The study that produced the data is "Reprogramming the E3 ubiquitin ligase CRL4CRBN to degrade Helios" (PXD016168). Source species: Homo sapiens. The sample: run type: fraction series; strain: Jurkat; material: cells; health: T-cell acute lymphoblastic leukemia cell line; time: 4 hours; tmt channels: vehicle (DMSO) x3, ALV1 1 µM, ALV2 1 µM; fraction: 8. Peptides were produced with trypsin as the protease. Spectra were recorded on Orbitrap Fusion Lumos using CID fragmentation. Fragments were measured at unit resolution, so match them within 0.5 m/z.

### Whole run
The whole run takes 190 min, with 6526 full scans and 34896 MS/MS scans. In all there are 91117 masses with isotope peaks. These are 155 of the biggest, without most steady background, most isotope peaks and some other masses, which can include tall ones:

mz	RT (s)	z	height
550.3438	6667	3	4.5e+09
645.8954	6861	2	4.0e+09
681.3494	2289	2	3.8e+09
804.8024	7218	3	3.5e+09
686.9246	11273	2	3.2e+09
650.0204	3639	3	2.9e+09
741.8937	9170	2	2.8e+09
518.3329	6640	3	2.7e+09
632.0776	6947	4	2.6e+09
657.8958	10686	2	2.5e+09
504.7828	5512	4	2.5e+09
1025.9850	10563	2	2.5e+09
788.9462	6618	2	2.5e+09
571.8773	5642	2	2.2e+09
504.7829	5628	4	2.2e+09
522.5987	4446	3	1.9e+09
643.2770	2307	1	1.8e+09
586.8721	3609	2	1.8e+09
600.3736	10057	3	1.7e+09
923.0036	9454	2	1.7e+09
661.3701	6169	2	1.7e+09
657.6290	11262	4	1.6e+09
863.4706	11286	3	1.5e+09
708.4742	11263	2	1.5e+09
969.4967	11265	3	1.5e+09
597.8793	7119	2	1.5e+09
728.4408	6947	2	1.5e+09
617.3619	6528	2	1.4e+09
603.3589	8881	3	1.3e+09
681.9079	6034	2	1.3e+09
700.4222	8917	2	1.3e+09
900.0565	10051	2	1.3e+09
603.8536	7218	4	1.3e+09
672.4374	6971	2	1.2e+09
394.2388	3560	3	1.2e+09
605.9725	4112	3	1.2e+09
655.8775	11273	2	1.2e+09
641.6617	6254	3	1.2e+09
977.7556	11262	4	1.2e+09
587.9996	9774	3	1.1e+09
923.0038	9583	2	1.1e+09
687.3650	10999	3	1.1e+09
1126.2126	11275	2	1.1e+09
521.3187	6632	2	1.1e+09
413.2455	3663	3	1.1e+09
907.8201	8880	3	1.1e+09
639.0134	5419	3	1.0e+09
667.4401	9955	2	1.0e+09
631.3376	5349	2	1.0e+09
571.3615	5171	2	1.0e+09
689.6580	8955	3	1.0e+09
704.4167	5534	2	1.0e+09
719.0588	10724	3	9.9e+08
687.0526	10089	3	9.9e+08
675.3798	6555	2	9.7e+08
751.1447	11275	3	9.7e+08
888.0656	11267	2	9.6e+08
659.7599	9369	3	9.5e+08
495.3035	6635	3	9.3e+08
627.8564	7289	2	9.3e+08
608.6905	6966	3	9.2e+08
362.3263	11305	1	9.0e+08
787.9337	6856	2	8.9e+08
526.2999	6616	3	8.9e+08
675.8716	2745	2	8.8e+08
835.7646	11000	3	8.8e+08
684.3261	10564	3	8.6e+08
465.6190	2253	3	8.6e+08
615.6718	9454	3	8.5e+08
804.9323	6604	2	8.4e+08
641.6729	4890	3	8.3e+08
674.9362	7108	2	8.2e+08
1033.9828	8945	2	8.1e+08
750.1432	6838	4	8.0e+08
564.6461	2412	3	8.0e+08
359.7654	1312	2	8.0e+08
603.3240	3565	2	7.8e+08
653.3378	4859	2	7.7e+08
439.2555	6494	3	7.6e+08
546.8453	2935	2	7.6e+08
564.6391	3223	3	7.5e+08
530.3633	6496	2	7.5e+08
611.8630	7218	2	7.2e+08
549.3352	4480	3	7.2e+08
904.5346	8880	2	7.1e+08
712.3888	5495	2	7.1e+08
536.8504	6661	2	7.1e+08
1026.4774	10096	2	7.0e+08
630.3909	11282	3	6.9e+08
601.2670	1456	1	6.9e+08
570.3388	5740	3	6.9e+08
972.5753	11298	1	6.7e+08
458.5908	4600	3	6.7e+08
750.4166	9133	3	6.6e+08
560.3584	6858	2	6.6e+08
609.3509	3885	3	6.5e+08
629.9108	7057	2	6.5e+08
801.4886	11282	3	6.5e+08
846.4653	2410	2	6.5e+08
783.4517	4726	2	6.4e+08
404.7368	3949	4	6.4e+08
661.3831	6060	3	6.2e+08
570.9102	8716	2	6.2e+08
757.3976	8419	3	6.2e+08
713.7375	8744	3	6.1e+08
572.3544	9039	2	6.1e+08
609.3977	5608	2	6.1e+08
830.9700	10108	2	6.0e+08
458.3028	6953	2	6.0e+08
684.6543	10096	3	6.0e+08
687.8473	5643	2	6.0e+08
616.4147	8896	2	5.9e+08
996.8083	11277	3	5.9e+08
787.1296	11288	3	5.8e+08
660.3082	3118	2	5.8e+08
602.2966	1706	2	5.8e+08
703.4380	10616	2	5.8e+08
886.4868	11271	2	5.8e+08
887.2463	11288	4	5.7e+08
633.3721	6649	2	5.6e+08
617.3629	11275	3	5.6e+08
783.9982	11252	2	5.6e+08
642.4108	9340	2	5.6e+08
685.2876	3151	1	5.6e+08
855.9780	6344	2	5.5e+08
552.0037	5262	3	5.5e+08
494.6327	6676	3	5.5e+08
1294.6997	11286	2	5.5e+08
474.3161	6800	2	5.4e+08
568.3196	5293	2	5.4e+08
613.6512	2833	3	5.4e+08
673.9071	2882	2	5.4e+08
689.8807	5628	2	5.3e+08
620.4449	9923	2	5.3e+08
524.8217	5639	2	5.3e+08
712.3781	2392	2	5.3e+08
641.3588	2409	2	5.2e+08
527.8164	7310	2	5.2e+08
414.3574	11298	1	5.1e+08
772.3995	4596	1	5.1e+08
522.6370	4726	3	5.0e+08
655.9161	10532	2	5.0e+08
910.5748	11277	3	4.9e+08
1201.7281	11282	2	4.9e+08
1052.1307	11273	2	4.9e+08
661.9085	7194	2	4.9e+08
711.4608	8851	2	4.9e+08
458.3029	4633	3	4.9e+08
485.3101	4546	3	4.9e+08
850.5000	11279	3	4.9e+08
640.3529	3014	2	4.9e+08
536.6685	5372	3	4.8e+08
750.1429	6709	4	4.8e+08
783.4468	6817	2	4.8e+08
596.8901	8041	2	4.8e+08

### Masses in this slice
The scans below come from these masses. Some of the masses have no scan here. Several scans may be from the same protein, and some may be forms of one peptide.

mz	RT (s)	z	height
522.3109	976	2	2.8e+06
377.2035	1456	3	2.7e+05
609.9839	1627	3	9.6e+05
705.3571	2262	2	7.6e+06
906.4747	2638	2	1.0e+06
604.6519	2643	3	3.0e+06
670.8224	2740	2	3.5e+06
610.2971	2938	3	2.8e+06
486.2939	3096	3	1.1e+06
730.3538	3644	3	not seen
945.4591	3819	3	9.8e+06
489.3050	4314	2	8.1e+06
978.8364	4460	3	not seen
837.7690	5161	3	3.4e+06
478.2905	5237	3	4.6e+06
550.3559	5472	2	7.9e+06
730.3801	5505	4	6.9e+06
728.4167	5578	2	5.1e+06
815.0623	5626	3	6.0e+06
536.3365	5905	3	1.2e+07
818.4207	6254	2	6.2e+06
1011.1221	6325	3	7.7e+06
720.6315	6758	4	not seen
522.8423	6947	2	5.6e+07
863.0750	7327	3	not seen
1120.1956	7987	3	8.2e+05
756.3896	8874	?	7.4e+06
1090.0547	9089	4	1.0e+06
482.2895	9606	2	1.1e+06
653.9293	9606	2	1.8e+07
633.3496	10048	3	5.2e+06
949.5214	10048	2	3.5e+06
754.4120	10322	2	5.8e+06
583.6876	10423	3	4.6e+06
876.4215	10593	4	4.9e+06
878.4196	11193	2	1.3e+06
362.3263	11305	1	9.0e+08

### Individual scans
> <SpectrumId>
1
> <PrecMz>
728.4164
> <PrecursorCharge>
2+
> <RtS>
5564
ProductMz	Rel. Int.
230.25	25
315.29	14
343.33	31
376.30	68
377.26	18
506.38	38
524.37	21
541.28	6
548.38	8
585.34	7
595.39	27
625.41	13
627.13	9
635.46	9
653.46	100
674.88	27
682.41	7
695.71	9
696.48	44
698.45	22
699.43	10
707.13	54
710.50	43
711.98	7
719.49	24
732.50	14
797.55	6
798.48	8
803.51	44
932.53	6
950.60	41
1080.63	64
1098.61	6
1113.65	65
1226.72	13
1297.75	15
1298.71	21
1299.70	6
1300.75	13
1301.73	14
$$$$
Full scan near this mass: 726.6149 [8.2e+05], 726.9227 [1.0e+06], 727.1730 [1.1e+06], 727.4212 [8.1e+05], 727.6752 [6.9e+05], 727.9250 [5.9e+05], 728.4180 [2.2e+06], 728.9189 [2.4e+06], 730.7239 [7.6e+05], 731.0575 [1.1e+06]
Assigned peaks:
y1 +K(+229.16)	376.30
y3 +GD	548.38
y5 +PS	732.50
y6 +A	803.51
y7 +F	950.60
y8 +Y	1113.65
b1 +(+229.16)-I	343.33
b2 +Y	506.38
b3 +F	653.46
b8	1080.63
y7-H2O	932.53
a1	315.29
a3	625.41
y4 or b3-H2O	635.46
parent-H2O²⁺	719.49
y1+i	377.26
Candidate: (+229.16)-IYFAPSGDK(+229.16), 0.99

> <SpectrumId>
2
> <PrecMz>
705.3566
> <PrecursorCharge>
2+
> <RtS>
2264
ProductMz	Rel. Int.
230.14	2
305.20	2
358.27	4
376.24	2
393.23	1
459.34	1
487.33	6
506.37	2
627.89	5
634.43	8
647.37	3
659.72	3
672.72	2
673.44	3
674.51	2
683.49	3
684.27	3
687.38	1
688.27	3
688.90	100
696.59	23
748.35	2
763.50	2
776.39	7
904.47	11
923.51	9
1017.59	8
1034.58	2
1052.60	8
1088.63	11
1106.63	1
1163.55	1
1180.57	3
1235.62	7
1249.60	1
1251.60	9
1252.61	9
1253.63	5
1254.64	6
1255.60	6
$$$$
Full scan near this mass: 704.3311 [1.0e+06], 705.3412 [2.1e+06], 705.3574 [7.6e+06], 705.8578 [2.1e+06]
Assigned peaks:
y5	634.43
y7 +C(+57.02)E	923.51
y8 +E	1052.60
b1 +(+229.16)-Q	358.27
b2 +E	487.33
b3 +C(+57.02)	647.37
b4 +E	776.39
b5 +Q	904.47
b6 +I	1017.59
b7 +A	1088.63
b8 +F	1235.62
y8-H2O	1034.58
a2	459.34
parent-H2O²⁺	696.59
Candidate: (+229.16)-QEC(+57.02)EQIAFR, 0.99

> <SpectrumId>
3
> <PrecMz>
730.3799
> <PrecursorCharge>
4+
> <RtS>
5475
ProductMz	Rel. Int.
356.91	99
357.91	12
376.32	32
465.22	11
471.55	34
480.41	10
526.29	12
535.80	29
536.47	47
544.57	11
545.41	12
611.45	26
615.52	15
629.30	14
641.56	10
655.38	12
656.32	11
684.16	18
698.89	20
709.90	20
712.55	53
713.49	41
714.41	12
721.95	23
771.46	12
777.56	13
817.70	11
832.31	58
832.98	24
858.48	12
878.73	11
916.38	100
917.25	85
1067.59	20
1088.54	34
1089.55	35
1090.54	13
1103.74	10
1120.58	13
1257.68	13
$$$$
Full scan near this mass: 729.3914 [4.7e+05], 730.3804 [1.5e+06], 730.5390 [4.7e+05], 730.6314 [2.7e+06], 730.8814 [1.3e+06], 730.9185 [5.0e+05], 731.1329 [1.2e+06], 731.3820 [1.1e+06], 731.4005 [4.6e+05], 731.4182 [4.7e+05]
Assigned peaks:
y1 +K(+229.16)	376.32
y4 +PAA	615.52
y5 +P	712.55
y5²⁺	356.91
y12²⁺	684.16
y16²⁺	832.31
y18²⁺ +PA	916.38
b6	858.48
b7²⁺ +T	480.41
b8 +E	1088.54
Candidate: (+229.16)-AEEPMATEPAPAGAPGDLGSQPPAAK(+229.16), 0.90

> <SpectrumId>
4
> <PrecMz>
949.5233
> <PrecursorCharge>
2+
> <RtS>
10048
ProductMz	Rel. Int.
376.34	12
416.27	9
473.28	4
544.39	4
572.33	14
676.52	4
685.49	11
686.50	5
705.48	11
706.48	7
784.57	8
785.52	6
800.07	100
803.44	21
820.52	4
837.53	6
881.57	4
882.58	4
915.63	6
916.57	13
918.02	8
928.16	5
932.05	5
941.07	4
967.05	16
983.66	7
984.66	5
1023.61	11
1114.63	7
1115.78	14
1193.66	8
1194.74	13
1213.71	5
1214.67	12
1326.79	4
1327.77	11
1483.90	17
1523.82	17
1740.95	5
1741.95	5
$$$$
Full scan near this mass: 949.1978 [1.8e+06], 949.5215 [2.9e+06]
Assigned peaks:
y1 +K(+229.16)	376.34
y4 +LTD	705.48
y5 +D	820.52
y6 +Y	983.66
y7 +M	1114.63
y8 +V	1213.71
y9 +I	1326.79
b2 +(+229.16)-AD	416.27
b3 +G	473.28
b4 +V	572.33
b5 +I	685.49
b6 +V	784.57
b7 +M	915.63
b9 +YD	1193.66
y5-NH3	803.44
a4	544.39
b5+i	686.50
y6+i	984.66
Candidate: (+229.16)-ADGVIVMYDLTDK(+229.16), 0.99

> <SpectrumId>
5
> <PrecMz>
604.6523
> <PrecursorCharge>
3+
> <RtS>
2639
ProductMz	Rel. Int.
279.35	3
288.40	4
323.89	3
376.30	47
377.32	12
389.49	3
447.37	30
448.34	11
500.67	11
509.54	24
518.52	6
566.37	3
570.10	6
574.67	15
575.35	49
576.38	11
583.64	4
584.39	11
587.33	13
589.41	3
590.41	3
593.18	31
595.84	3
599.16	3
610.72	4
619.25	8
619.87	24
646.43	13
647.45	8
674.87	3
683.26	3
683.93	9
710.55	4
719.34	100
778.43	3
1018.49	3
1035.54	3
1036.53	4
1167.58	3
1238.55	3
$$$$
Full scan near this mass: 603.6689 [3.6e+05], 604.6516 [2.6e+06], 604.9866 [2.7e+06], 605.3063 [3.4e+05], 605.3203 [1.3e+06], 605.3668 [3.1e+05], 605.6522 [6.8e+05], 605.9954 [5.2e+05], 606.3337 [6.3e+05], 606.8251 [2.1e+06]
Assigned peaks:
y1 +K(+229.16)	376.30
y2 +A	447.37
y3 +Q	575.35
y3²⁺	288.40
y4 +A	646.43
y5²⁺ +M	389.49
b3 +(+229.16)-MVE	589.41
b9	1035.54
b11²⁺ +MA	619.25
b12²⁺ +Q	683.26
b13²⁺ +A	719.34
b9-H2O²⁺	509.54
b10-H2O²⁺ or y10-H2O²⁺	574.67
y1+i	377.32
y2+i	448.34
y3+i	576.38
Candidate: (+229.16)-MVEGGGSSTMAQAK(+229.16), 0.99

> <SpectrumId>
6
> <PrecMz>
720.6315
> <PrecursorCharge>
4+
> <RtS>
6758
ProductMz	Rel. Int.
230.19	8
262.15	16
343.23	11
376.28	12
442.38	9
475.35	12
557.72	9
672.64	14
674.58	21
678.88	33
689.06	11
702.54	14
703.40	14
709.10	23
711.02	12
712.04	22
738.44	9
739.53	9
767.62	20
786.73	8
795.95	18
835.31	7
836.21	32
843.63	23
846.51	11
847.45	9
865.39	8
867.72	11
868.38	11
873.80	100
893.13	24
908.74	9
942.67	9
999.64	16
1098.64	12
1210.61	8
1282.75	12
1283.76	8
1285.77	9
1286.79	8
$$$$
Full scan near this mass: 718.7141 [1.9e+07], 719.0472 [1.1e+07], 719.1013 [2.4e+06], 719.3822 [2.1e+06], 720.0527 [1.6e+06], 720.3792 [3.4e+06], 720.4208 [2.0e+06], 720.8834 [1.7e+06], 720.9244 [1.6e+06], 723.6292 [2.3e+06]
Assigned peaks:
y2 +SR	262.15
y7	846.51
y12²⁺	835.31
b1 +(+229.16)-I	343.23
b6	865.39
Candidate: (+229.16)-ISSNSFMNVHLESK(+229.16)PVIC(+57.02)DSR picked at isotope +1, 0.70 / (+229.16)-ISSNSFMN(+0.98)VHLESK(+229.16)PVIC(+57.02)DSR, 0.05 / something unlisted, 0.25
Either deamidation, or the instrument picked a heavier isotope.

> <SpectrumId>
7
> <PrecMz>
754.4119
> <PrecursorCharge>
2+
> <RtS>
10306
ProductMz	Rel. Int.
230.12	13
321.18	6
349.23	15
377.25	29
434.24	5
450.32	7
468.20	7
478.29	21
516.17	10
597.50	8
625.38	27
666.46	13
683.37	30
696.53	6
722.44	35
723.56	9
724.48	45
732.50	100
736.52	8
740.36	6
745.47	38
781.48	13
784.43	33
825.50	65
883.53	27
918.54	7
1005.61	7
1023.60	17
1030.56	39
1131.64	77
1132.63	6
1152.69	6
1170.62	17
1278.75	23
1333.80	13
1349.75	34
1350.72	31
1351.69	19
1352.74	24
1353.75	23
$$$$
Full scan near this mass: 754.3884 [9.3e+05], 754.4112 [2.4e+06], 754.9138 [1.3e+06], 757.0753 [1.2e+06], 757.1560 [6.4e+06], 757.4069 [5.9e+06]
Assigned peaks:
y5	683.37
y6 +T	784.43
y7 +V	883.53
y8 +F	1030.56
y8²⁺	516.17
y9 +T	1131.64
b1 +(+229.16)-F	377.25
b2 +T	478.29
b3 +F	625.38
b4 +V	724.48
b5 +T	825.50
b7 +PT	1023.60
b8 +F	1170.62
b9 +Y	1333.80
y2-NH3	321.18
y3-NH3	468.20
b7-H2O	1005.61
b8-H2O	1152.69
a1	349.23
a2	450.32
a3	597.50
a4	696.53
parent-H2O²⁺	745.47
y9+i	1132.63
Candidate: (+229.16)-FTFVTPTFYR, 0.99

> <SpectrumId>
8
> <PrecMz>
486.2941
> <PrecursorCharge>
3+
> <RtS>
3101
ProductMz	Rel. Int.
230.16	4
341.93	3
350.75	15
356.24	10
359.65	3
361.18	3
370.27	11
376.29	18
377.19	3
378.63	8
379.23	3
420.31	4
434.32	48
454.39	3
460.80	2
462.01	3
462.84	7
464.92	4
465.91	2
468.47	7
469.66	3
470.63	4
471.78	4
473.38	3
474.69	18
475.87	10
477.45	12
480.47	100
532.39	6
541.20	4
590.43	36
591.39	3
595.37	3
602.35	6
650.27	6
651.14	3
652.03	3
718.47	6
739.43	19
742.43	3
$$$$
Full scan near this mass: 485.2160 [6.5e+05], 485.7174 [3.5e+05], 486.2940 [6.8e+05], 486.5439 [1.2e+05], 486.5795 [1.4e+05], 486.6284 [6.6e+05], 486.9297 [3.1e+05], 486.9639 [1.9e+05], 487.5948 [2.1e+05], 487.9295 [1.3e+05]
Assigned peaks:
y1 +K(+229.16)	376.29
y3 +TL	590.43
y4 +Q	718.47
b3 +(+229.16)-VWS	602.35
b4 +H	739.43
b4²⁺	370.27
b5²⁺ +Q	434.32
y4-H2O²⁺	350.75
parent-H2O³⁺	480.47
y1+i	377.19
y3+i	591.39
Candidate: (+229.16)-VWSHQTLK(+229.16), 0.90

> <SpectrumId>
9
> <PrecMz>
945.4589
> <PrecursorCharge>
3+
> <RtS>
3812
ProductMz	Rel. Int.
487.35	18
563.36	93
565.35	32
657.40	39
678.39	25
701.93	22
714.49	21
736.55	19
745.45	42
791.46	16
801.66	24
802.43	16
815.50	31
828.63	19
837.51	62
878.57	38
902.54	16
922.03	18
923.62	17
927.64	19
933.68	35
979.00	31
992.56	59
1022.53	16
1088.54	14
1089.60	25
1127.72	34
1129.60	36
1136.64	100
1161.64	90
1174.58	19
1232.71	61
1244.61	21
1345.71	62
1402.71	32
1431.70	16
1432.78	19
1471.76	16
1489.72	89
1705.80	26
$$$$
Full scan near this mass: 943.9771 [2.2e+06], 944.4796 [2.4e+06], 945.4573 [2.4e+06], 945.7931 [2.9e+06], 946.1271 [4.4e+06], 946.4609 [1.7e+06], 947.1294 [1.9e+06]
Assigned peaks:
y5	563.36
y6 +D	678.39
y7 +L	791.46
y8 +S	878.57
y9 +N	992.56
y10 +H	1129.60
y10²⁺	565.35
y11 +D	1244.61
y12 +T	1345.71
y13 +G	1402.71
y13²⁺	701.93
y14 +S	1489.72
y16²⁺ +AI	837.51
y18²⁺ +GD	923.62
y22²⁺	1089.60
y24²⁺ +GL	1174.58
b3 +(+229.16)-AGE	487.35
b5 +GL	657.40
b6 +G	714.49
b7 +T	815.50
b8 +S	902.54
b11 +SGD	1161.64
b12 +A	1232.71
b14 +IS	1432.78
b17 +GTD	1705.80
b18²⁺ +H	922.03
b19²⁺ +N	979.00
b20²⁺ +S	1022.53
b22²⁺ +LD	1136.64
y16-H2O²⁺	828.63
b22-H2O²⁺	1127.72
b15-H2O²⁺ or y14-H2O²⁺	736.55
y14²⁺ or b15²⁺	745.45
b15-H2O or y14-H2O	1471.76
Candidate: (+229.16)-AGEGLGTSSGDAISGTDHNSLDSSLTR, 0.99

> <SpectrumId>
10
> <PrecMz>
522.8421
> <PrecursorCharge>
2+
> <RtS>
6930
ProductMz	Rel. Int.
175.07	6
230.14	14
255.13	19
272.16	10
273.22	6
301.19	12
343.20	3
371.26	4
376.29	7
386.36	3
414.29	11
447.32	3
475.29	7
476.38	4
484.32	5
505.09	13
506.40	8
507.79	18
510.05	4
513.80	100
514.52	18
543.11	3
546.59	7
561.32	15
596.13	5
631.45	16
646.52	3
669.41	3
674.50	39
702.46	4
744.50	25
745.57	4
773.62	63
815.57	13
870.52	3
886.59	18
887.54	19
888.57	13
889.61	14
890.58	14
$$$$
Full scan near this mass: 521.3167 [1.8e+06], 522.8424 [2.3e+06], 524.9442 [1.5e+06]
Assigned peaks:
y1 +R	175.07
y2 +P	272.16
y3 +V	371.26
y4 +I	484.32
y5 +F	631.45
y6 +L	744.50
b1 +(+229.16)-A	301.19
b2 +L	414.29
b3 +F	561.32
b4 +I	674.50
b5 +V	773.62
b6 +P	870.52
y2-NH3	255.13
a2	386.36
a4	646.52
parent-H2O²⁺	513.80
Candidate: (+229.16)-ALFIVPR, 0.98

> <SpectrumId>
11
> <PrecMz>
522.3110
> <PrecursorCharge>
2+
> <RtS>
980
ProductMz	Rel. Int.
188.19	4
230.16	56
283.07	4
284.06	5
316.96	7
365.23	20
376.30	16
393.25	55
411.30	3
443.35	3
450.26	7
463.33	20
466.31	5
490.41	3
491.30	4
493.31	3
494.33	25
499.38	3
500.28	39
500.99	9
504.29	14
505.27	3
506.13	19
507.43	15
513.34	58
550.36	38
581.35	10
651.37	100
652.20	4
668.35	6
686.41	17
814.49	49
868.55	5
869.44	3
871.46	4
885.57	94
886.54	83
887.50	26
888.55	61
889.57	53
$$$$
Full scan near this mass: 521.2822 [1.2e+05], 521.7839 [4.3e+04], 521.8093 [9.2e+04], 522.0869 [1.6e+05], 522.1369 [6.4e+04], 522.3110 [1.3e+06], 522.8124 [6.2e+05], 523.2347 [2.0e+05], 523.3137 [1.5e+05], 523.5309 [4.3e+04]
Assigned peaks: no assignments
Candidate: no reliable match

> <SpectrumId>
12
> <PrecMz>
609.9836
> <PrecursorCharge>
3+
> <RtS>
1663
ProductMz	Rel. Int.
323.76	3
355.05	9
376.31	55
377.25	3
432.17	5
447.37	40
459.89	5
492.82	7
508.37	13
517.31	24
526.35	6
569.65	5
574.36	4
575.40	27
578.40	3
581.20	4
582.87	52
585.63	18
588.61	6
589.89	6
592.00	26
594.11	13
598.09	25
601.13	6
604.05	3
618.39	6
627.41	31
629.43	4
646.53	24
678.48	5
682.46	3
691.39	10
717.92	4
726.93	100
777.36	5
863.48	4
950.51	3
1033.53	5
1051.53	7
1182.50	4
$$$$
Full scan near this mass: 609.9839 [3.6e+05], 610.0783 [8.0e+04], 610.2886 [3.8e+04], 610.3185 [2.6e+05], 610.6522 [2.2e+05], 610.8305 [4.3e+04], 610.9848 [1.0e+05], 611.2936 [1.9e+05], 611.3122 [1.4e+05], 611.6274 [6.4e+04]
Relative to scan 5, the neutral mass is about 15.99 Da heavier. Recurring here: that scan's y1, y2, y3 and y4. Shifted by that mass, divided by the ion's charge: that scan's b9 to 1051.53, b11²⁺ to 627.41.
Assigned peaks:
y1 +K(+229.16)	376.31
y2 +A	447.37
y3 +Q	575.40
y4 +A	646.53
y4²⁺	323.76
y5 +M	777.36
b1 +(+229.16)-M(+15.99)	377.25
b7	863.48
b7²⁺	432.17
b8 +S	950.51
b9 +T	1051.53
b9²⁺	526.35
b10 +M	1182.50
b10²⁺	592.00
b11²⁺ +A	627.41
y4-NH3	629.43
b9-H2O	1033.53
b9-H2O²⁺	517.31
b10-H2O²⁺	582.87
b11-H2O²⁺	618.39
b12-H2O²⁺	682.46
b12²⁺ or a5	691.39
Candidate: (+229.16)-M(+15.99)VEGGGSSTMAQAK(+229.16), 0.99

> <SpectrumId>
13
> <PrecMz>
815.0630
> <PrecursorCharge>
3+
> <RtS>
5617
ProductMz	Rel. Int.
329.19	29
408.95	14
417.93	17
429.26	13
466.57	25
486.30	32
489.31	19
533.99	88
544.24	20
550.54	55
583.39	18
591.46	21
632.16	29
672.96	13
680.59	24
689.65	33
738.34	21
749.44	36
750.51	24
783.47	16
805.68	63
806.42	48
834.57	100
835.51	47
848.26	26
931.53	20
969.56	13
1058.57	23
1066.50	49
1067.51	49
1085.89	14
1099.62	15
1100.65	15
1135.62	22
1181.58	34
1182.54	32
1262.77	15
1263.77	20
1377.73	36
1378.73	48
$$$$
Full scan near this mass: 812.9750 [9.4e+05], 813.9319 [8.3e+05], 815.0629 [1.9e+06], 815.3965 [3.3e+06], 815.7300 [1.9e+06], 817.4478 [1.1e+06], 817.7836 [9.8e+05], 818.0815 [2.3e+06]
Assigned peaks:
y3 +PGR	329.19
y4 +C(+57.02)	489.31
y6 +PY	749.44
y7 +G	806.42
y8 +Y	969.56
y9 +P	1066.50
y9²⁺	533.99
y10 +D	1181.58
y10²⁺	591.46
y11²⁺ +Y	672.96
y14²⁺ +PPA	805.68
b3 +(+229.16)-AGA	429.26
b4 +G	486.30
b5 +P	583.39
b8 +PPG	834.57
b8²⁺	417.93
b9 +P	931.53
b11 +PA	1099.62
b11²⁺	550.54
b12 +Y	1262.77
b12²⁺	632.16
b13 +D	1377.73
b13²⁺	689.65
b14²⁺ +P	738.34
b16²⁺ +YG	848.26
b13-H2O²⁺ or b6	680.59
b8+i	835.51
Candidate: (+229.16)-AGAGPPPGPPAYDPYGPYC(+57.02)PGR, 0.99

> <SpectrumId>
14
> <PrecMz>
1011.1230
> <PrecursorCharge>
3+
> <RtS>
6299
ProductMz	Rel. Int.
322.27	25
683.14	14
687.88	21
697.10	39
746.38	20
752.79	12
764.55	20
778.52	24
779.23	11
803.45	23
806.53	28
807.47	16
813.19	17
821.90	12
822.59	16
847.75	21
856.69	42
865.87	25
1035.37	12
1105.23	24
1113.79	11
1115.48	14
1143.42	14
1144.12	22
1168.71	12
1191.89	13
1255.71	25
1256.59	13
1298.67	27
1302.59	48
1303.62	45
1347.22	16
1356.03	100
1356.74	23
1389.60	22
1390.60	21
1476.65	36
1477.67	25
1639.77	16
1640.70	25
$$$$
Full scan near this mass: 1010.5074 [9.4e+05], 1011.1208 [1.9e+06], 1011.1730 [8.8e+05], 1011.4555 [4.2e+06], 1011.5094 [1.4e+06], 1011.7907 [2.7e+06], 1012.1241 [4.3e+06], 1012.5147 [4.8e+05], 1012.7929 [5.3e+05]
Assigned peaks:
y2 +FR	322.27
y6	746.38
y7 +G	803.45
y11	1302.59
y12 +S	1389.60
y13 +S	1476.65
y14 +Y	1639.77
y19²⁺	1113.79
b6	806.53
b9 +QSF	1168.71
b10 +S	1255.71
b11²⁺ +H	697.10
b13²⁺ +YS	821.90
b14²⁺ +S	865.87
b17²⁺ +PQN	1035.37
b18²⁺ +C(+57.02)	1115.48
b19²⁺ +G	1143.42
b20²⁺ +P	1191.89
b23²⁺ +PDD	1356.03
b14-H2O²⁺	856.69
b12²⁺ or a6	778.52
b6+i	807.47
b10+i	1256.59
y11+i	1303.62
y12+i	1390.60
y13+i	1477.67
Candidate: (+229.16)-IFSGGDQSFSHYSSPQNC(+57.02)GPPDDFR, 0.99

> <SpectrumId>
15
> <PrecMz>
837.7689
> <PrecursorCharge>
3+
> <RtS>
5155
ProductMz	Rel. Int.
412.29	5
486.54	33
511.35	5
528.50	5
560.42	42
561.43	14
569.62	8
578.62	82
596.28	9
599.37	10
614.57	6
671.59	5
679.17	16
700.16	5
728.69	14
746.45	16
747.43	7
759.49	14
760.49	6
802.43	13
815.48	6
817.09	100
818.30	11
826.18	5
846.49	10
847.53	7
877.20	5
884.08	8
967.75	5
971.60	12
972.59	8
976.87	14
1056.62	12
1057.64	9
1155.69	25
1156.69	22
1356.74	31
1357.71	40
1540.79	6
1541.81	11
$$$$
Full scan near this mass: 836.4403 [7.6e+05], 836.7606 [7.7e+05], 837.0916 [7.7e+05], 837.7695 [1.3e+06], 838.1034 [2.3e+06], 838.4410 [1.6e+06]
Assigned peaks:
y3 +PSK(+229.16)	560.42
y5 +GE	746.45
y8 +PGA	971.60
y8²⁺	486.54
y10 +PS	1155.69
y10²⁺	578.62
y13²⁺ +GGE	700.16
y14²⁺ +G	728.69
y17²⁺ +SPL	877.20
b3 +(+229.16)-ANL	528.50
b4 +A	599.37
b5 +C(+57.02)	759.49
b6 +S	846.49
b8 +PL	1056.62
b11²⁺ +GGG	614.57
b12 +E	1356.74
b12²⁺	679.17
b14 +PS	1540.79
b19²⁺	976.87
b3-NH3	511.35
b19-H2O²⁺	967.75
y3+i	561.43
y5+i	747.43
b5+i	760.49
b6+i	847.53
y8+i	972.59
b8+i	1057.64
y10+i	1156.69
Candidate: (+229.16)-ANLAC(+57.02)SPLGGGEPSPGAGEPSK(+229.16), 0.99

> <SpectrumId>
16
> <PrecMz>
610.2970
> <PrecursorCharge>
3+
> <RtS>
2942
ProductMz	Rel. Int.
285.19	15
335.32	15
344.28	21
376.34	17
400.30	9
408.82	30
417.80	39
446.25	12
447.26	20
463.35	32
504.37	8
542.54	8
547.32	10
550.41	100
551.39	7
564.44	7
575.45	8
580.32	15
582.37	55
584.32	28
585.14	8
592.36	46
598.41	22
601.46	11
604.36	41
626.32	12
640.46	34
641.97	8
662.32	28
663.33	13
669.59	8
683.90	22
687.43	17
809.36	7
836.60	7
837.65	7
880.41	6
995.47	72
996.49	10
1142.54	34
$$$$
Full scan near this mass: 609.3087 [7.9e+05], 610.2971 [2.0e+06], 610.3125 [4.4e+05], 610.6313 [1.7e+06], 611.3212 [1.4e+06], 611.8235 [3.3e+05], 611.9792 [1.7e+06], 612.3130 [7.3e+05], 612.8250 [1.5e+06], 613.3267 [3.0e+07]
Assigned peaks:
y1 +K(+229.16)	376.34
y2 +S	463.35
y3 +S	550.41
y4 +H	687.43
y4²⁺	344.28
y5²⁺ +F	417.80
y8²⁺ +FAD	584.32
y9²⁺ +D	641.97
b3 +(+229.16)-SDD	547.32
b4 +D	662.32
b5 +F	809.36
b6 +A	880.41
b7 +D	995.47
b8 +F	1142.54
b9²⁺ +H	640.46
b10²⁺ +S	683.90
y2-NH3	446.25
y8-H2O²⁺	575.45
parent-H2O³⁺	604.36
y3+i	551.39
b4+i	663.33
b7+i	996.49
Candidate: (+229.16)-SDDDFADFHSSK(+229.16), 0.99

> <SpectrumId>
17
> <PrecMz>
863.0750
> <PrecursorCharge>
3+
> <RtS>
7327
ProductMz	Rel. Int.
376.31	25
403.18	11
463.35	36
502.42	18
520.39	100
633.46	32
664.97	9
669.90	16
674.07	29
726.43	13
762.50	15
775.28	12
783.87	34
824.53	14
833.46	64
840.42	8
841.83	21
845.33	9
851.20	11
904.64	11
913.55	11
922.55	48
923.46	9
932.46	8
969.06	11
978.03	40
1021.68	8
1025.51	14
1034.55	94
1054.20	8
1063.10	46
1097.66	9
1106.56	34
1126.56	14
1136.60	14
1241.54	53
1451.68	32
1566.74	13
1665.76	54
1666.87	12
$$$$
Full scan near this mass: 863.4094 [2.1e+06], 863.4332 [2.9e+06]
Assigned peaks:
y1 +K(+229.16)	376.31
y2 +S	463.35
y3 +G	520.39
y4 +I	633.46
y5 +E	762.50
y6 +C(+57.02)	922.55
y7 +V	1021.68
y8 +D	1136.60
y10²⁺ +PI	674.07
b5	840.42
b8 +GDN	1126.56
b9 +D	1241.54
b10²⁺ +P	669.90
b11 +I	1451.68
b11²⁺	726.43
b12 +D	1566.74
b12²⁺	783.87
b13 +V	1665.76
b13²⁺	833.46
b14²⁺ +C(+57.02)	913.55
b15²⁺ +E	978.03
b16²⁺ +I	1034.55
b17²⁺ +G	1063.10
b18²⁺ +S	1106.56
y10-H2O²⁺	664.97
b13-H2O²⁺	824.53
b15-H2O²⁺	969.06
b16-H2O²⁺	1025.51
b17-H2O²⁺	1054.20
b18-H2O²⁺	1097.66
y3-H2O or y7-H2O²⁺	502.42
b14-H2O²⁺ or y6-H2O	904.64
y6+i	923.46
b13+i	1666.87
Candidate: (+229.16)-STN(+0.98)C(+57.02)FGDNDPIDVC(+57.02)EIGSK(+229.16), 0.70 / (+229.16)-STNC(+57.02)FGDN(+0.98)DPIDVC(+57.02)EIGSK(+229.16), 0.25
Same sequence; the site is what is uncertain.

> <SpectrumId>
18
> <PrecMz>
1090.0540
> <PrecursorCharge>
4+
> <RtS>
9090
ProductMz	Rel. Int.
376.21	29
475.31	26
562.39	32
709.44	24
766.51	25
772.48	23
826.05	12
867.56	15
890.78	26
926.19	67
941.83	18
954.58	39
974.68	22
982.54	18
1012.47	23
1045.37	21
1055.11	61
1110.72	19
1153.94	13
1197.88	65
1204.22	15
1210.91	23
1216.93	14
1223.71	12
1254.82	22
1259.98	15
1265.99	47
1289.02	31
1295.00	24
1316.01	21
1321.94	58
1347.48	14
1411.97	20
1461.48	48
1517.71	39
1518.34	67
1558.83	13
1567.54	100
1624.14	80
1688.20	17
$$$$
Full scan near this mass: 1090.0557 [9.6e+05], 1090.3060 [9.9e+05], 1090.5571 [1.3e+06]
Assigned peaks:
y1 +K(+229.16)	376.21
y2 +V	475.31
y3 +S	562.39
y4 +F	709.44
y5 +G	766.51
y6 +T	867.56
y7 +D	982.54
y8 +Q	1110.72
y9 +I	1223.71
y23²⁺	1289.02
b6	772.48
b14²⁺	826.05
b15²⁺ +E	890.78
b16²⁺ +A	926.19
b17²⁺ +G	954.58
b21²⁺	1153.94
b22²⁺ +T	1204.22
b23²⁺ +T	1254.82
b25²⁺ +GQ	1347.48
b26²⁺ +E	1411.97
b27²⁺ +V	1461.48
b28²⁺ +I	1517.71
b29²⁺ +V	1567.54
b30²⁺ +I	1624.14
b31²⁺ +Q	1688.20
Candidate: (+229.16)-EAAAAEPPRENGLDEAGPGDETTGQEVIVIQDTGFSVK(+229.16) picked at isotope +1, 0.85 / (+229.16)-EAAAAEPPREN(+0.98)GLDEAGPGDETTGQEVIVIQDTGFSVK(+229.16), 0.10
Either deamidation, or the instrument picked a heavier isotope.

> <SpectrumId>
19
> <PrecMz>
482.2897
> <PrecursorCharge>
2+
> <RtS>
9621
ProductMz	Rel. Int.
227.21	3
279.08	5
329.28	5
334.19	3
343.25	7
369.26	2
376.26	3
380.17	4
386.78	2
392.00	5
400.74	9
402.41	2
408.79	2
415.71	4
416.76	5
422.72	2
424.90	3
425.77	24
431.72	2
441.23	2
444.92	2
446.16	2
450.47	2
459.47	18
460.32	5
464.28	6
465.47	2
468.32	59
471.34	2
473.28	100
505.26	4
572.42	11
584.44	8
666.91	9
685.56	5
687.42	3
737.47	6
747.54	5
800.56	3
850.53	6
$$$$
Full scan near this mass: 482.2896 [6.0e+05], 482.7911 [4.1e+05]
Assigned peaks:
y2 +PY	279.08
b1 +(+229.16)-I	343.25
b4 +SAA	572.42
b5 +L	685.56
Candidate: (+229.16)-ISAALPY, 0.80 / something unlisted, 0.20

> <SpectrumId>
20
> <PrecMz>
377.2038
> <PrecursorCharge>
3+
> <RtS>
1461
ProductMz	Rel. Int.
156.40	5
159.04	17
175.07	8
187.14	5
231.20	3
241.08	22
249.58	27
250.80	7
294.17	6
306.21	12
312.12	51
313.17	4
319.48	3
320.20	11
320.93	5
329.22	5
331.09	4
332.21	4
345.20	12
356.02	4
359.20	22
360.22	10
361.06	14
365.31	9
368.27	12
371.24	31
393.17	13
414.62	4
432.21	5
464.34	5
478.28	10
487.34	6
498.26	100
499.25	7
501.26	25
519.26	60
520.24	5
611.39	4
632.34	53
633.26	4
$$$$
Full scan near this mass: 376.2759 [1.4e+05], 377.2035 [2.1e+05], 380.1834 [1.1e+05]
Assigned peaks:
y1 +R	175.07
y2 +H	312.12
y3 +W	498.26
y3²⁺	249.58
y4 +L	611.39
y4²⁺	306.21
y6²⁺ +SS	393.17
b1 +(+229.16)-D	345.20
b2 +S	432.21
b3 +S	519.26
b4 +L	632.34
b6²⁺ +WH	478.28
y2-H2O	294.17
b3-H2O	501.26
parent-H2O³⁺	371.24
W immonium	159.04
y3+i	499.25
b3+i	520.24
b4+i	633.26
Candidate: (+229.16)-DSSLWHR, 0.99

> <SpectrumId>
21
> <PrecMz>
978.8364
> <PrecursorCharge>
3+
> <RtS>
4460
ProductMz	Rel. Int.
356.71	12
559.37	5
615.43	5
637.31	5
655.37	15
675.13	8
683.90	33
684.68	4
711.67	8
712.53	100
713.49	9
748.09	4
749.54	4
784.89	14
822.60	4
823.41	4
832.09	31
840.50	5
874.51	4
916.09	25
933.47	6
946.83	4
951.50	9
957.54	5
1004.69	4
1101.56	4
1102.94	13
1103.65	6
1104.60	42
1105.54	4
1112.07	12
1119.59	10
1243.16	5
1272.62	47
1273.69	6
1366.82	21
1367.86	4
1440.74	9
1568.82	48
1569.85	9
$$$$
Relative to scan 3, the neutral mass is about 16.00 Da heavier. Shared peaks include that scan's y4, y5, y5²⁺, y12²⁺, y16²⁺ and y18²⁺. Moved by the same mass: scan 3's b6 to 874.51, b8 to 1104.60.
Assigned peaks:
y4	615.43
y5 +P	712.53
y5²⁺	356.71
y6 +Q	840.50
y12	1366.82
y12²⁺	683.90
y14²⁺ +GA	748.09
y16²⁺ +PA	832.09
y18²⁺ +PA	916.09
b3 +(+229.16)-AEE	559.37
b6 +PM(+15.99)A	874.51
b8 +TE	1104.60
b10 +PA	1272.62
b12 +PA	1440.74
b13²⁺ +G	749.54
b14 +A	1568.82
b14²⁺	784.89
b19²⁺	1004.69
b21²⁺ +SQ	1112.07
y6-H2O	822.60
b7-H2O	957.54
b21-H2O²⁺	1102.94
y5+i	713.49
b8+i	1105.54
b10+i	1273.69
y12+i	1367.86
b14+i	1569.85
Candidate: (+229.16)-AEEPM(+15.99)ATEPAPAGAPGDLGSQPPAAK(+229.16), 0.90

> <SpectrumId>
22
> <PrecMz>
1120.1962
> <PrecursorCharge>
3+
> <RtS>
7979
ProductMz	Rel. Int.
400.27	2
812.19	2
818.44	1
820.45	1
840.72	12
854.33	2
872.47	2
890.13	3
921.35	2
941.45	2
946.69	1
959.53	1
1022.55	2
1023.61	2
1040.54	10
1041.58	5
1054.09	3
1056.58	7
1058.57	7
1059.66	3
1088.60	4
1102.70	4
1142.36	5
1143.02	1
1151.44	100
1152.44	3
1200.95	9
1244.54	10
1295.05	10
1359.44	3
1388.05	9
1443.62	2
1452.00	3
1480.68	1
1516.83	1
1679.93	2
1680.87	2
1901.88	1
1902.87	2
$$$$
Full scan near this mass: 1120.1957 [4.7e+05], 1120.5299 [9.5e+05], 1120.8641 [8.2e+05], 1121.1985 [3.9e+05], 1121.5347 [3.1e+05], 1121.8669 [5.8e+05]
Assigned peaks:
y3 +PQR	400.27
y6 +FRD	818.44
y13²⁺	812.19
y15²⁺ +VG	890.13
y19²⁺	1054.09
y20²⁺ +P	1102.70
y21²⁺ +P	1151.44
y22²⁺ +V	1200.95
y23²⁺ +S	1244.54
y24²⁺ +T	1295.05
y25²⁺ +E	1359.44
y26²⁺ +G	1388.05
y27²⁺ +Q	1452.00
b8	872.47
b9 +S	959.53
b10 +V	1058.57
y21-H2O²⁺	1142.36
b9-H2O	941.45
b10-H2O	1040.54
b17²⁺ or y14²⁺	840.72
b10+i	1059.66
Candidate: VEVEQGETSVPPGSALVGPSC(+57.02)VMDDFRDPQR, 0.99

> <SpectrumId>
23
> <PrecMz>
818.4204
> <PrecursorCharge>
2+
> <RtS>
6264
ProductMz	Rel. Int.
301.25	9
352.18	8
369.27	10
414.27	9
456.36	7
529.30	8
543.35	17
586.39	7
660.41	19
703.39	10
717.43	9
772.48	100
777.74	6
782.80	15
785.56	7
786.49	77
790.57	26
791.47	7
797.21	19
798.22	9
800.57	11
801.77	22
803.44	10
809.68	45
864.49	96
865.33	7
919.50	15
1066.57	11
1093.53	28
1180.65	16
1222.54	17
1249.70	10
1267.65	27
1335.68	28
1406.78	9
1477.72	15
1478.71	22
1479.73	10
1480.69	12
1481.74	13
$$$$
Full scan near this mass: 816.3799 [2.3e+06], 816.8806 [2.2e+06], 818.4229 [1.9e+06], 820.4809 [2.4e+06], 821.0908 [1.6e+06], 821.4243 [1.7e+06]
Assigned peaks:
y3 +PPR	369.27
y4 +S	456.36
y6 +FN	717.43
y7 +F	864.49
y9 +ND	1093.53
y10 +E	1222.54
y11 +L	1335.68
b1 +(+229.16)-A	301.25
b2 +L	414.27
b3 +E	543.35
b5 +ND	772.48
b6 +F	919.50
b7 +F	1066.57
b8 +N	1180.65
b9 +S	1267.65
y3-NH3	352.18
b9-H2O	1249.70
parent-H2O²⁺	809.68
y7+i	865.33
Candidate: (+229.16)-ALENDFFNSPPR, 0.99

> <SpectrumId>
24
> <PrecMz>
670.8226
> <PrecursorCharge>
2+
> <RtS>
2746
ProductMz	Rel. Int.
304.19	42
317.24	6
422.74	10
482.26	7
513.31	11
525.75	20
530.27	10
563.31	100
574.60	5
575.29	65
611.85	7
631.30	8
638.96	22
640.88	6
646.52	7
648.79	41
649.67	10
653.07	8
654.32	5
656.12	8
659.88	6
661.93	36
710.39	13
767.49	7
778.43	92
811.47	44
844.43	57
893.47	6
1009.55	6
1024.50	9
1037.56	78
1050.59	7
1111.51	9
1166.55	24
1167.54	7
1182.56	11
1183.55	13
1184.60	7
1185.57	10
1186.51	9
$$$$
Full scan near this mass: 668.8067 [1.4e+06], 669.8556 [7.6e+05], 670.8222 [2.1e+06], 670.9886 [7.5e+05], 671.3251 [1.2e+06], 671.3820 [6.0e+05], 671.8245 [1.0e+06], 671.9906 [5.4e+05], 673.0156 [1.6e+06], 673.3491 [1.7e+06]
Assigned peaks:
y2 +ER	304.19
y4 +PE	530.27
y5 +T	631.30
y6 +F	778.43
y7 +D	893.47
y8 +M	1024.50
b1 +(+229.16)-S	317.24
b3 +MD	563.31
b4 +F	710.39
b5 +T	811.47
b7 +PE	1037.56
b8 +E	1166.55
a7	1009.55
parent-H2O²⁺	661.93
b8+i	1167.54
Candidate: (+229.16)-SMDFTPEER, 0.99

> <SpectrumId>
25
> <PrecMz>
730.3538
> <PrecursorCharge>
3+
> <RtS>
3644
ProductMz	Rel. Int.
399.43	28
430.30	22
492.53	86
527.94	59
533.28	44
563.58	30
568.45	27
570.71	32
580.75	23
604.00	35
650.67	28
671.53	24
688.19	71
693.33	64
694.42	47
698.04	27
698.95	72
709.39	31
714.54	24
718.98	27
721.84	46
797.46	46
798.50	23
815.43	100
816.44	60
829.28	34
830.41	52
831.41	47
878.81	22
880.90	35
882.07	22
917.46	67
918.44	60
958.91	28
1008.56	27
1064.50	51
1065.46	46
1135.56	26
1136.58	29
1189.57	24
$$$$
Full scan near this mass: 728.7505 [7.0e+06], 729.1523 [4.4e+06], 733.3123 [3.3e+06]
Assigned peaks:
y4	533.28
y5 +C(+57.02)	693.33
y6 +H	830.41
y7 +S	917.46
y8 +F	1064.50
y9 +A	1135.56
y9²⁺	568.45
y10²⁺ +A	604.00
y12²⁺ +PA	688.19
y17²⁺	880.90
b2 +(+229.16)-AE	430.30
b7	815.43
b9²⁺ +PA	492.53
b10²⁺ +A	527.94
b11²⁺ +A	563.58
b15²⁺	829.28
b16²⁺ +V	878.81
b17²⁺ +C(+57.02)	958.91
y10-NH3	1189.57
b7-H2O	797.46
b13-H2O²⁺ or b5	671.53
b7-H2O+i	798.50
b7+i	816.44
Candidate: (+229.16)-AEGPSGSPAAAFSHC(+57.02)VC(+57.02)VR, 0.99

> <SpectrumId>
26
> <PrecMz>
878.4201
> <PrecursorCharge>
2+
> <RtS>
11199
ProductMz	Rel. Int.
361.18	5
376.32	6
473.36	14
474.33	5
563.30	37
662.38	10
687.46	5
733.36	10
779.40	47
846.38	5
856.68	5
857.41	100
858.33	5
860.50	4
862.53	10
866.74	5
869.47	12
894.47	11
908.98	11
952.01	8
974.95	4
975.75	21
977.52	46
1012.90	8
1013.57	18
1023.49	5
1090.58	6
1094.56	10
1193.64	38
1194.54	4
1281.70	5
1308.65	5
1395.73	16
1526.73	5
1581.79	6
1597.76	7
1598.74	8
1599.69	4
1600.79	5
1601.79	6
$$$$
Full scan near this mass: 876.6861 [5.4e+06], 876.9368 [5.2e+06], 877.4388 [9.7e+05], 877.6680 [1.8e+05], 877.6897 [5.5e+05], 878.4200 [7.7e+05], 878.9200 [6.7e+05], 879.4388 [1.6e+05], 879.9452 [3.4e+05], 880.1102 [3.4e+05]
Assigned peaks:
y6	779.40
y7 +D	894.47
y8 +E	1023.49
y9 +A	1094.56
y10 +V	1193.64
y11 +D	1308.65
y12 +S	1395.73
b1 +(+229.16)-M	361.18
b3 +SD	563.30
b4 +V	662.38
b5 +A	733.36
b6 +E	862.53
b7 +D	977.52
b8 +L	1090.58
b12	1581.79
parent-H2O²⁺	869.47
y10+i	1194.54
Candidate: (+229.16)-MSDVAEDLC(+57.02)SMLR, 0.99

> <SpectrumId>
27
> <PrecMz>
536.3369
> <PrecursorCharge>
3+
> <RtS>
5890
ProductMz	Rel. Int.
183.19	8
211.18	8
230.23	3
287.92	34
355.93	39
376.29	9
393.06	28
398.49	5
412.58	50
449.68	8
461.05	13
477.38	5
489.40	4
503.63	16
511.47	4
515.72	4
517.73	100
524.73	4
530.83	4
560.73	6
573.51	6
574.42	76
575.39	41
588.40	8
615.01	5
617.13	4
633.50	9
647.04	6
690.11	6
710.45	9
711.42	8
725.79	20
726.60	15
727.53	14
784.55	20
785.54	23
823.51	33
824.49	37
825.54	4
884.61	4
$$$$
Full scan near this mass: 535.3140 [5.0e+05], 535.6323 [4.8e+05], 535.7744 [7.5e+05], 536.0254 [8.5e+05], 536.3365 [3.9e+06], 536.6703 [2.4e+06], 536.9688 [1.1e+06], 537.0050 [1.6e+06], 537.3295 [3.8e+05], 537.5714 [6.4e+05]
Assigned peaks:
y1 +K(+229.16)	376.29
y2 +T	477.38
y3 +P	574.42
y3²⁺	287.92
y5 +PI	784.55
y5²⁺	393.06
y6²⁺ +L	449.68
b4	710.45
b4²⁺	355.93
b5 +L	823.51
b5²⁺	412.58
b6²⁺ +P	461.05
y7²⁺ or b7²⁺	517.73
Candidate: (+229.16)-TLEHLPIPTK(+229.16), 0.99

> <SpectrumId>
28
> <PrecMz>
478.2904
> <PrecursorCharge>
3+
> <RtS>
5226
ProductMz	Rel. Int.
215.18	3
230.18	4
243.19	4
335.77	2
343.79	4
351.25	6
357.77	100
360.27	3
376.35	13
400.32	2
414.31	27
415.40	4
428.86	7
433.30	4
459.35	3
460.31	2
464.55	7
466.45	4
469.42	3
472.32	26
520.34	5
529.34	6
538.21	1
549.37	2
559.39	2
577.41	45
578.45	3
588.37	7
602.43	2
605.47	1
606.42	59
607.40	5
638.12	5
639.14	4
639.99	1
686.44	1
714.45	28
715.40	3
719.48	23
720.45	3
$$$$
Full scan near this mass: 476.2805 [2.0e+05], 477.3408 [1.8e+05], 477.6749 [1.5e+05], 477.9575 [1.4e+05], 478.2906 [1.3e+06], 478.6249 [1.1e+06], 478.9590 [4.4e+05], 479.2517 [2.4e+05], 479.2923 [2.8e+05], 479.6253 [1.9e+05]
Assigned peaks:
y1 +K(+229.16)	376.35
y3 +ET	606.42
y4 +I	719.48
y4²⁺	360.27
y5²⁺ +H	428.86
b3 +(+229.16)-FSI	577.41
b4 +H	714.45
b4²⁺	357.77
b5²⁺ +I	414.31
y2-H2O	459.35
y3-H2O	588.37
b3-H2O	559.39
a3	549.37
parent-H2O³⁺	472.32
b3+i	578.45
y3+i	607.40
b4+i	715.40
y4+i	720.45
Candidate: (+229.16)-FSIHIETK(+229.16), 0.98

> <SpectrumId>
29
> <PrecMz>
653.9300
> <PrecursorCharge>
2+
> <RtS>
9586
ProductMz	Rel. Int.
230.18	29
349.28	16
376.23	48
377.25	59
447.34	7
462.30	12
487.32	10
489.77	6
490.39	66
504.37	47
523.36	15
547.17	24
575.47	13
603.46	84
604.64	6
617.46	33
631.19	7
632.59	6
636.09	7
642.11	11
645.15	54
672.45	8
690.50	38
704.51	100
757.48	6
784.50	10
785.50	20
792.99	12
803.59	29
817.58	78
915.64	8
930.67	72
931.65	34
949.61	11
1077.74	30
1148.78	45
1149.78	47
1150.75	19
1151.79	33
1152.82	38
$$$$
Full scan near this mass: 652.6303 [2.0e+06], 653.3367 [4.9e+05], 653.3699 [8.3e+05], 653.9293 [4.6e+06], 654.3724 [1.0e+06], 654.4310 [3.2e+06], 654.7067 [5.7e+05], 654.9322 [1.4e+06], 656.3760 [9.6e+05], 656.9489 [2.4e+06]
Assigned peaks:
y1 +K(+229.16)	376.23
y2 +Q	504.37
y3 +L	617.46
y4 +S	704.51
y5 +L	817.58
y6 +L	930.67
b1 +(+229.16)-F	377.25
b2 +L	490.39
b3 +L	603.46
b4 +S	690.50
b5 +L	803.59
y2-NH3	487.32
b4-H2O	672.45
b5-H2O	785.50
a1	349.28
a2	462.30
a3	575.47
parent-H2O²⁺	645.15
b3+i	604.64
Candidate: (+229.16)-FLLSLQK(+229.16), 0.99

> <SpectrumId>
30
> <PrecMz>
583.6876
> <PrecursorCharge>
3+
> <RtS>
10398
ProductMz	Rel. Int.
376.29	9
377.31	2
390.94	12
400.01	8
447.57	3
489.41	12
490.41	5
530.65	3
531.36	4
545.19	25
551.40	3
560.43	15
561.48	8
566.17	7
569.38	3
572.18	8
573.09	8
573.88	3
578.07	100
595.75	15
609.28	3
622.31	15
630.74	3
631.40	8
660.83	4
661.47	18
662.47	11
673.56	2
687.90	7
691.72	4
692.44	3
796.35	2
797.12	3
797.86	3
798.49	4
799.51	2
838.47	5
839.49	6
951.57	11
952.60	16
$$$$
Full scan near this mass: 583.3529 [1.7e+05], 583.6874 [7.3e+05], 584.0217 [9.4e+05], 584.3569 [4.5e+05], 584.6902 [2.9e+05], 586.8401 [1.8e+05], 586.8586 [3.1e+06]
Assigned peaks:
y1 +K(+229.16)	376.29
y2 +L	489.41
y3 +A	560.43
y4 +T	661.47
y5 +H	798.49
y5²⁺	400.01
b5	838.47
b6 +L	951.57
b7²⁺ +H	545.19
b8²⁺ +T	595.75
y5-H2O²⁺	390.94
parent-H2O³⁺	578.07
y1+i	377.31
y5+i	799.51
Candidate: (+229.16)-IFNSFLHTALK(+229.16), 0.99

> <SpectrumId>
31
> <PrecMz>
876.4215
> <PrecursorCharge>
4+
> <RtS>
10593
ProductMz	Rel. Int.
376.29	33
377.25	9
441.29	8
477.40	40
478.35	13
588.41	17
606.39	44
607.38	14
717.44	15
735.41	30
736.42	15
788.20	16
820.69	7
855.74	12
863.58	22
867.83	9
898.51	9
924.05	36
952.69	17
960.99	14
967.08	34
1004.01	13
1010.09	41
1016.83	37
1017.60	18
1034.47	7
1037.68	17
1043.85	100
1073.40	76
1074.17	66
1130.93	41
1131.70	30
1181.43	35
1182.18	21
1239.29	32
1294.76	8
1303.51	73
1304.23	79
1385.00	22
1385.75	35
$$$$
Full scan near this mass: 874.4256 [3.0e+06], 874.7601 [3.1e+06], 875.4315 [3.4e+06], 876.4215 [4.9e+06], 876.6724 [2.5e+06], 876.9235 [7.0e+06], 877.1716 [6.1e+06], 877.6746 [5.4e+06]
Assigned peaks:
y1 +K(+229.16)	376.29
y2 +T	477.40
y3 +E	606.39
y4 +E	735.41
y5 +Y	898.51
b14²⁺	1016.83
b15²⁺ +L	1073.40
b16²⁺ +D	1130.93
b17²⁺ +T	1181.43
b19²⁺ +DE	1303.51
b20²⁺ +Y	1385.00
y3-H2O	588.41
y4-H2O	717.44
y1+i	377.25
y2+i	478.35
y3+i	607.38
y4+i	736.42
Candidate: (+229.16)-LMQQLQDLEEC(+57.02)REELDTDEYEETK(+229.16), 0.90

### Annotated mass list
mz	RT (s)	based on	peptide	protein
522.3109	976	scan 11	unknown	-
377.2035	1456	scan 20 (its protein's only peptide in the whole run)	(+229.16)-DSSLWHR	FAM53B (rests on one peptide)
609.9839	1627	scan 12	(+229.16)-M(+15.99)VEGGGSSTMAQAK(+229.16)	UROD
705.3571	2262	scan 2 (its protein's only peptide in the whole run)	(+229.16)-QEC(+57.02)EQIAFR	NEU3 (rests on one peptide)
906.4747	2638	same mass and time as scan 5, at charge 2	(+229.16)-MVEGGGSSTMAQAK(+229.16)	UROD
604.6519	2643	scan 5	(+229.16)-MVEGGGSSTMAQAK(+229.16)	UROD
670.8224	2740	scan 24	(+229.16)-SMDFTPEER	ZFTA
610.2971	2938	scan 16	(+229.16)-SDDDFADFHSSK(+229.16)	SYNRG
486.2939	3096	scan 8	(+229.16)-VWSHQTLK(+229.16)	ITCH
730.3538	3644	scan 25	(+229.16)-AEGPSGSPAAAFSHC(+57.02)VC(+57.02)VR	HPS6
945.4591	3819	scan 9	(+229.16)-AGEGLGTSSGDAISGTDHNSLDSSLTR	PRR12
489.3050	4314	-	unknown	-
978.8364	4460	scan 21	(+229.16)-AEEPM(+15.99)ATEPAPAGAPGDLGSQPPAAK(+229.16)	CLUH
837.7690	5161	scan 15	(+229.16)-ANLAC(+57.02)SPLGGGEPSPGAGEPSK(+229.16)	PRR12
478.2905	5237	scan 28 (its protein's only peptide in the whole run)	(+229.16)-FSIHIETK(+229.16)	PITPNC1 (rests on one peptide)
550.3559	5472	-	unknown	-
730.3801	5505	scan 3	(+229.16)-AEEPMATEPAPAGAPGDLGSQPPAAK(+229.16)	CLUH
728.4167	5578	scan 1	(+229.16)-IYFAPSGDK(+229.16)	PDIA4
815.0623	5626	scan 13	(+229.16)-AGAGPPPGPPAYDPYGPYC(+57.02)PGR	PRR12
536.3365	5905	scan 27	(+229.16)-TLEHLPIPTK(+229.16)	SETD2
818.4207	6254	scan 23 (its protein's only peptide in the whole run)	(+229.16)-ALENDFFNSPPR	RRN3 (or a close relative) (rests on one peptide)
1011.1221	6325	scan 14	(+229.16)-IFSGGDQSFSHYSSPQNC(+57.02)GPPDDFR	HERC4
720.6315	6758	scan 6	(+229.16)-ISSNSFMNVHLESK(+229.16)PVIC(+57.02)DSR picked at isotope +1 (uncertain)	SETD2, if the peptide is right
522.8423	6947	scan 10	(+229.16)-ALFIVPR	UPF2
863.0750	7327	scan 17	(+229.16)-STN(+0.98)C(+57.02)FGDNDPIDVC(+57.02)EIGSK(+229.16) (site uncertain)	PPA2
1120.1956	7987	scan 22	VEVEQGETSVPPGSALVGPSC(+57.02)VMDDFRDPQR	SETD2
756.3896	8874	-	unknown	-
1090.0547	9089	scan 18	(+229.16)-EAAAAEPPRENGLDEAGPGDETTGQEVIVIQDTGFSVK(+229.16) picked at isotope +1	CLUH
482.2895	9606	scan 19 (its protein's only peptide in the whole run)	(+229.16)-ISAALPY (uncertain)	NCF4, if the peptide is right (rests on one peptide)
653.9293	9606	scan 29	(+229.16)-FLLSLQK(+229.16)	SETD2
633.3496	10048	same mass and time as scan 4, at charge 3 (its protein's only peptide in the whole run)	(+229.16)-ADGVIVMYDLTDK(+229.16)	CRACR2A (rests on one peptide)
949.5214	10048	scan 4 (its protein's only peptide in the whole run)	(+229.16)-ADGVIVMYDLTDK(+229.16)	CRACR2A (rests on one peptide)
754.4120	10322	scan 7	(+229.16)-FTFVTPTFYR	PLXNA1
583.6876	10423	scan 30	(+229.16)-IFNSFLHTALK(+229.16)	HERC4
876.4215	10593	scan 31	(+229.16)-LMQQLQDLEEC(+57.02)REELDTDEYEETK(+229.16)	LZIC
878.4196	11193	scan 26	(+229.16)-MSDVAEDLC(+57.02)SMLR	UPF2
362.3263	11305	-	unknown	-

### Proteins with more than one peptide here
- Scans 3, 18 and 21: 2 peptides of Clustered mitochondria protein homolog (CLUH, O75153). These scans cover residues 14-51 and 1276-1301 of its 1309 residues.
- Scans 9, 13 and 15: 3 peptides of Proline-rich protein 12 (PRR12, Q9ULL5). These scans cover residues 327-348, 976-997 and 1234-1260 of its 2036 residues.
- Scans 10 and 26: 2 peptides of Regulator of nonsense transcripts 2 (UPF2, Q9HAU5). These scans cover residues 607-613 and 633-645 of its 1272 residues.
- Scans 14 and 30: 2 peptides of Probable E3 ubiquitin-protein ligase HERC4 (HERC4, Q5GLZ8). These scans cover residues 367-391 and 585-595 of its 1057 residues.
- Scans 22, 27 and 29: 3 peptides of Histone-lysine N-methyltransferase SETD2 (SETD2, Q9BYW2). These scans cover residues 1356-1362, 1429-1459 and 1803-1812 of its 2564 residues. Scan 6 may belong here too.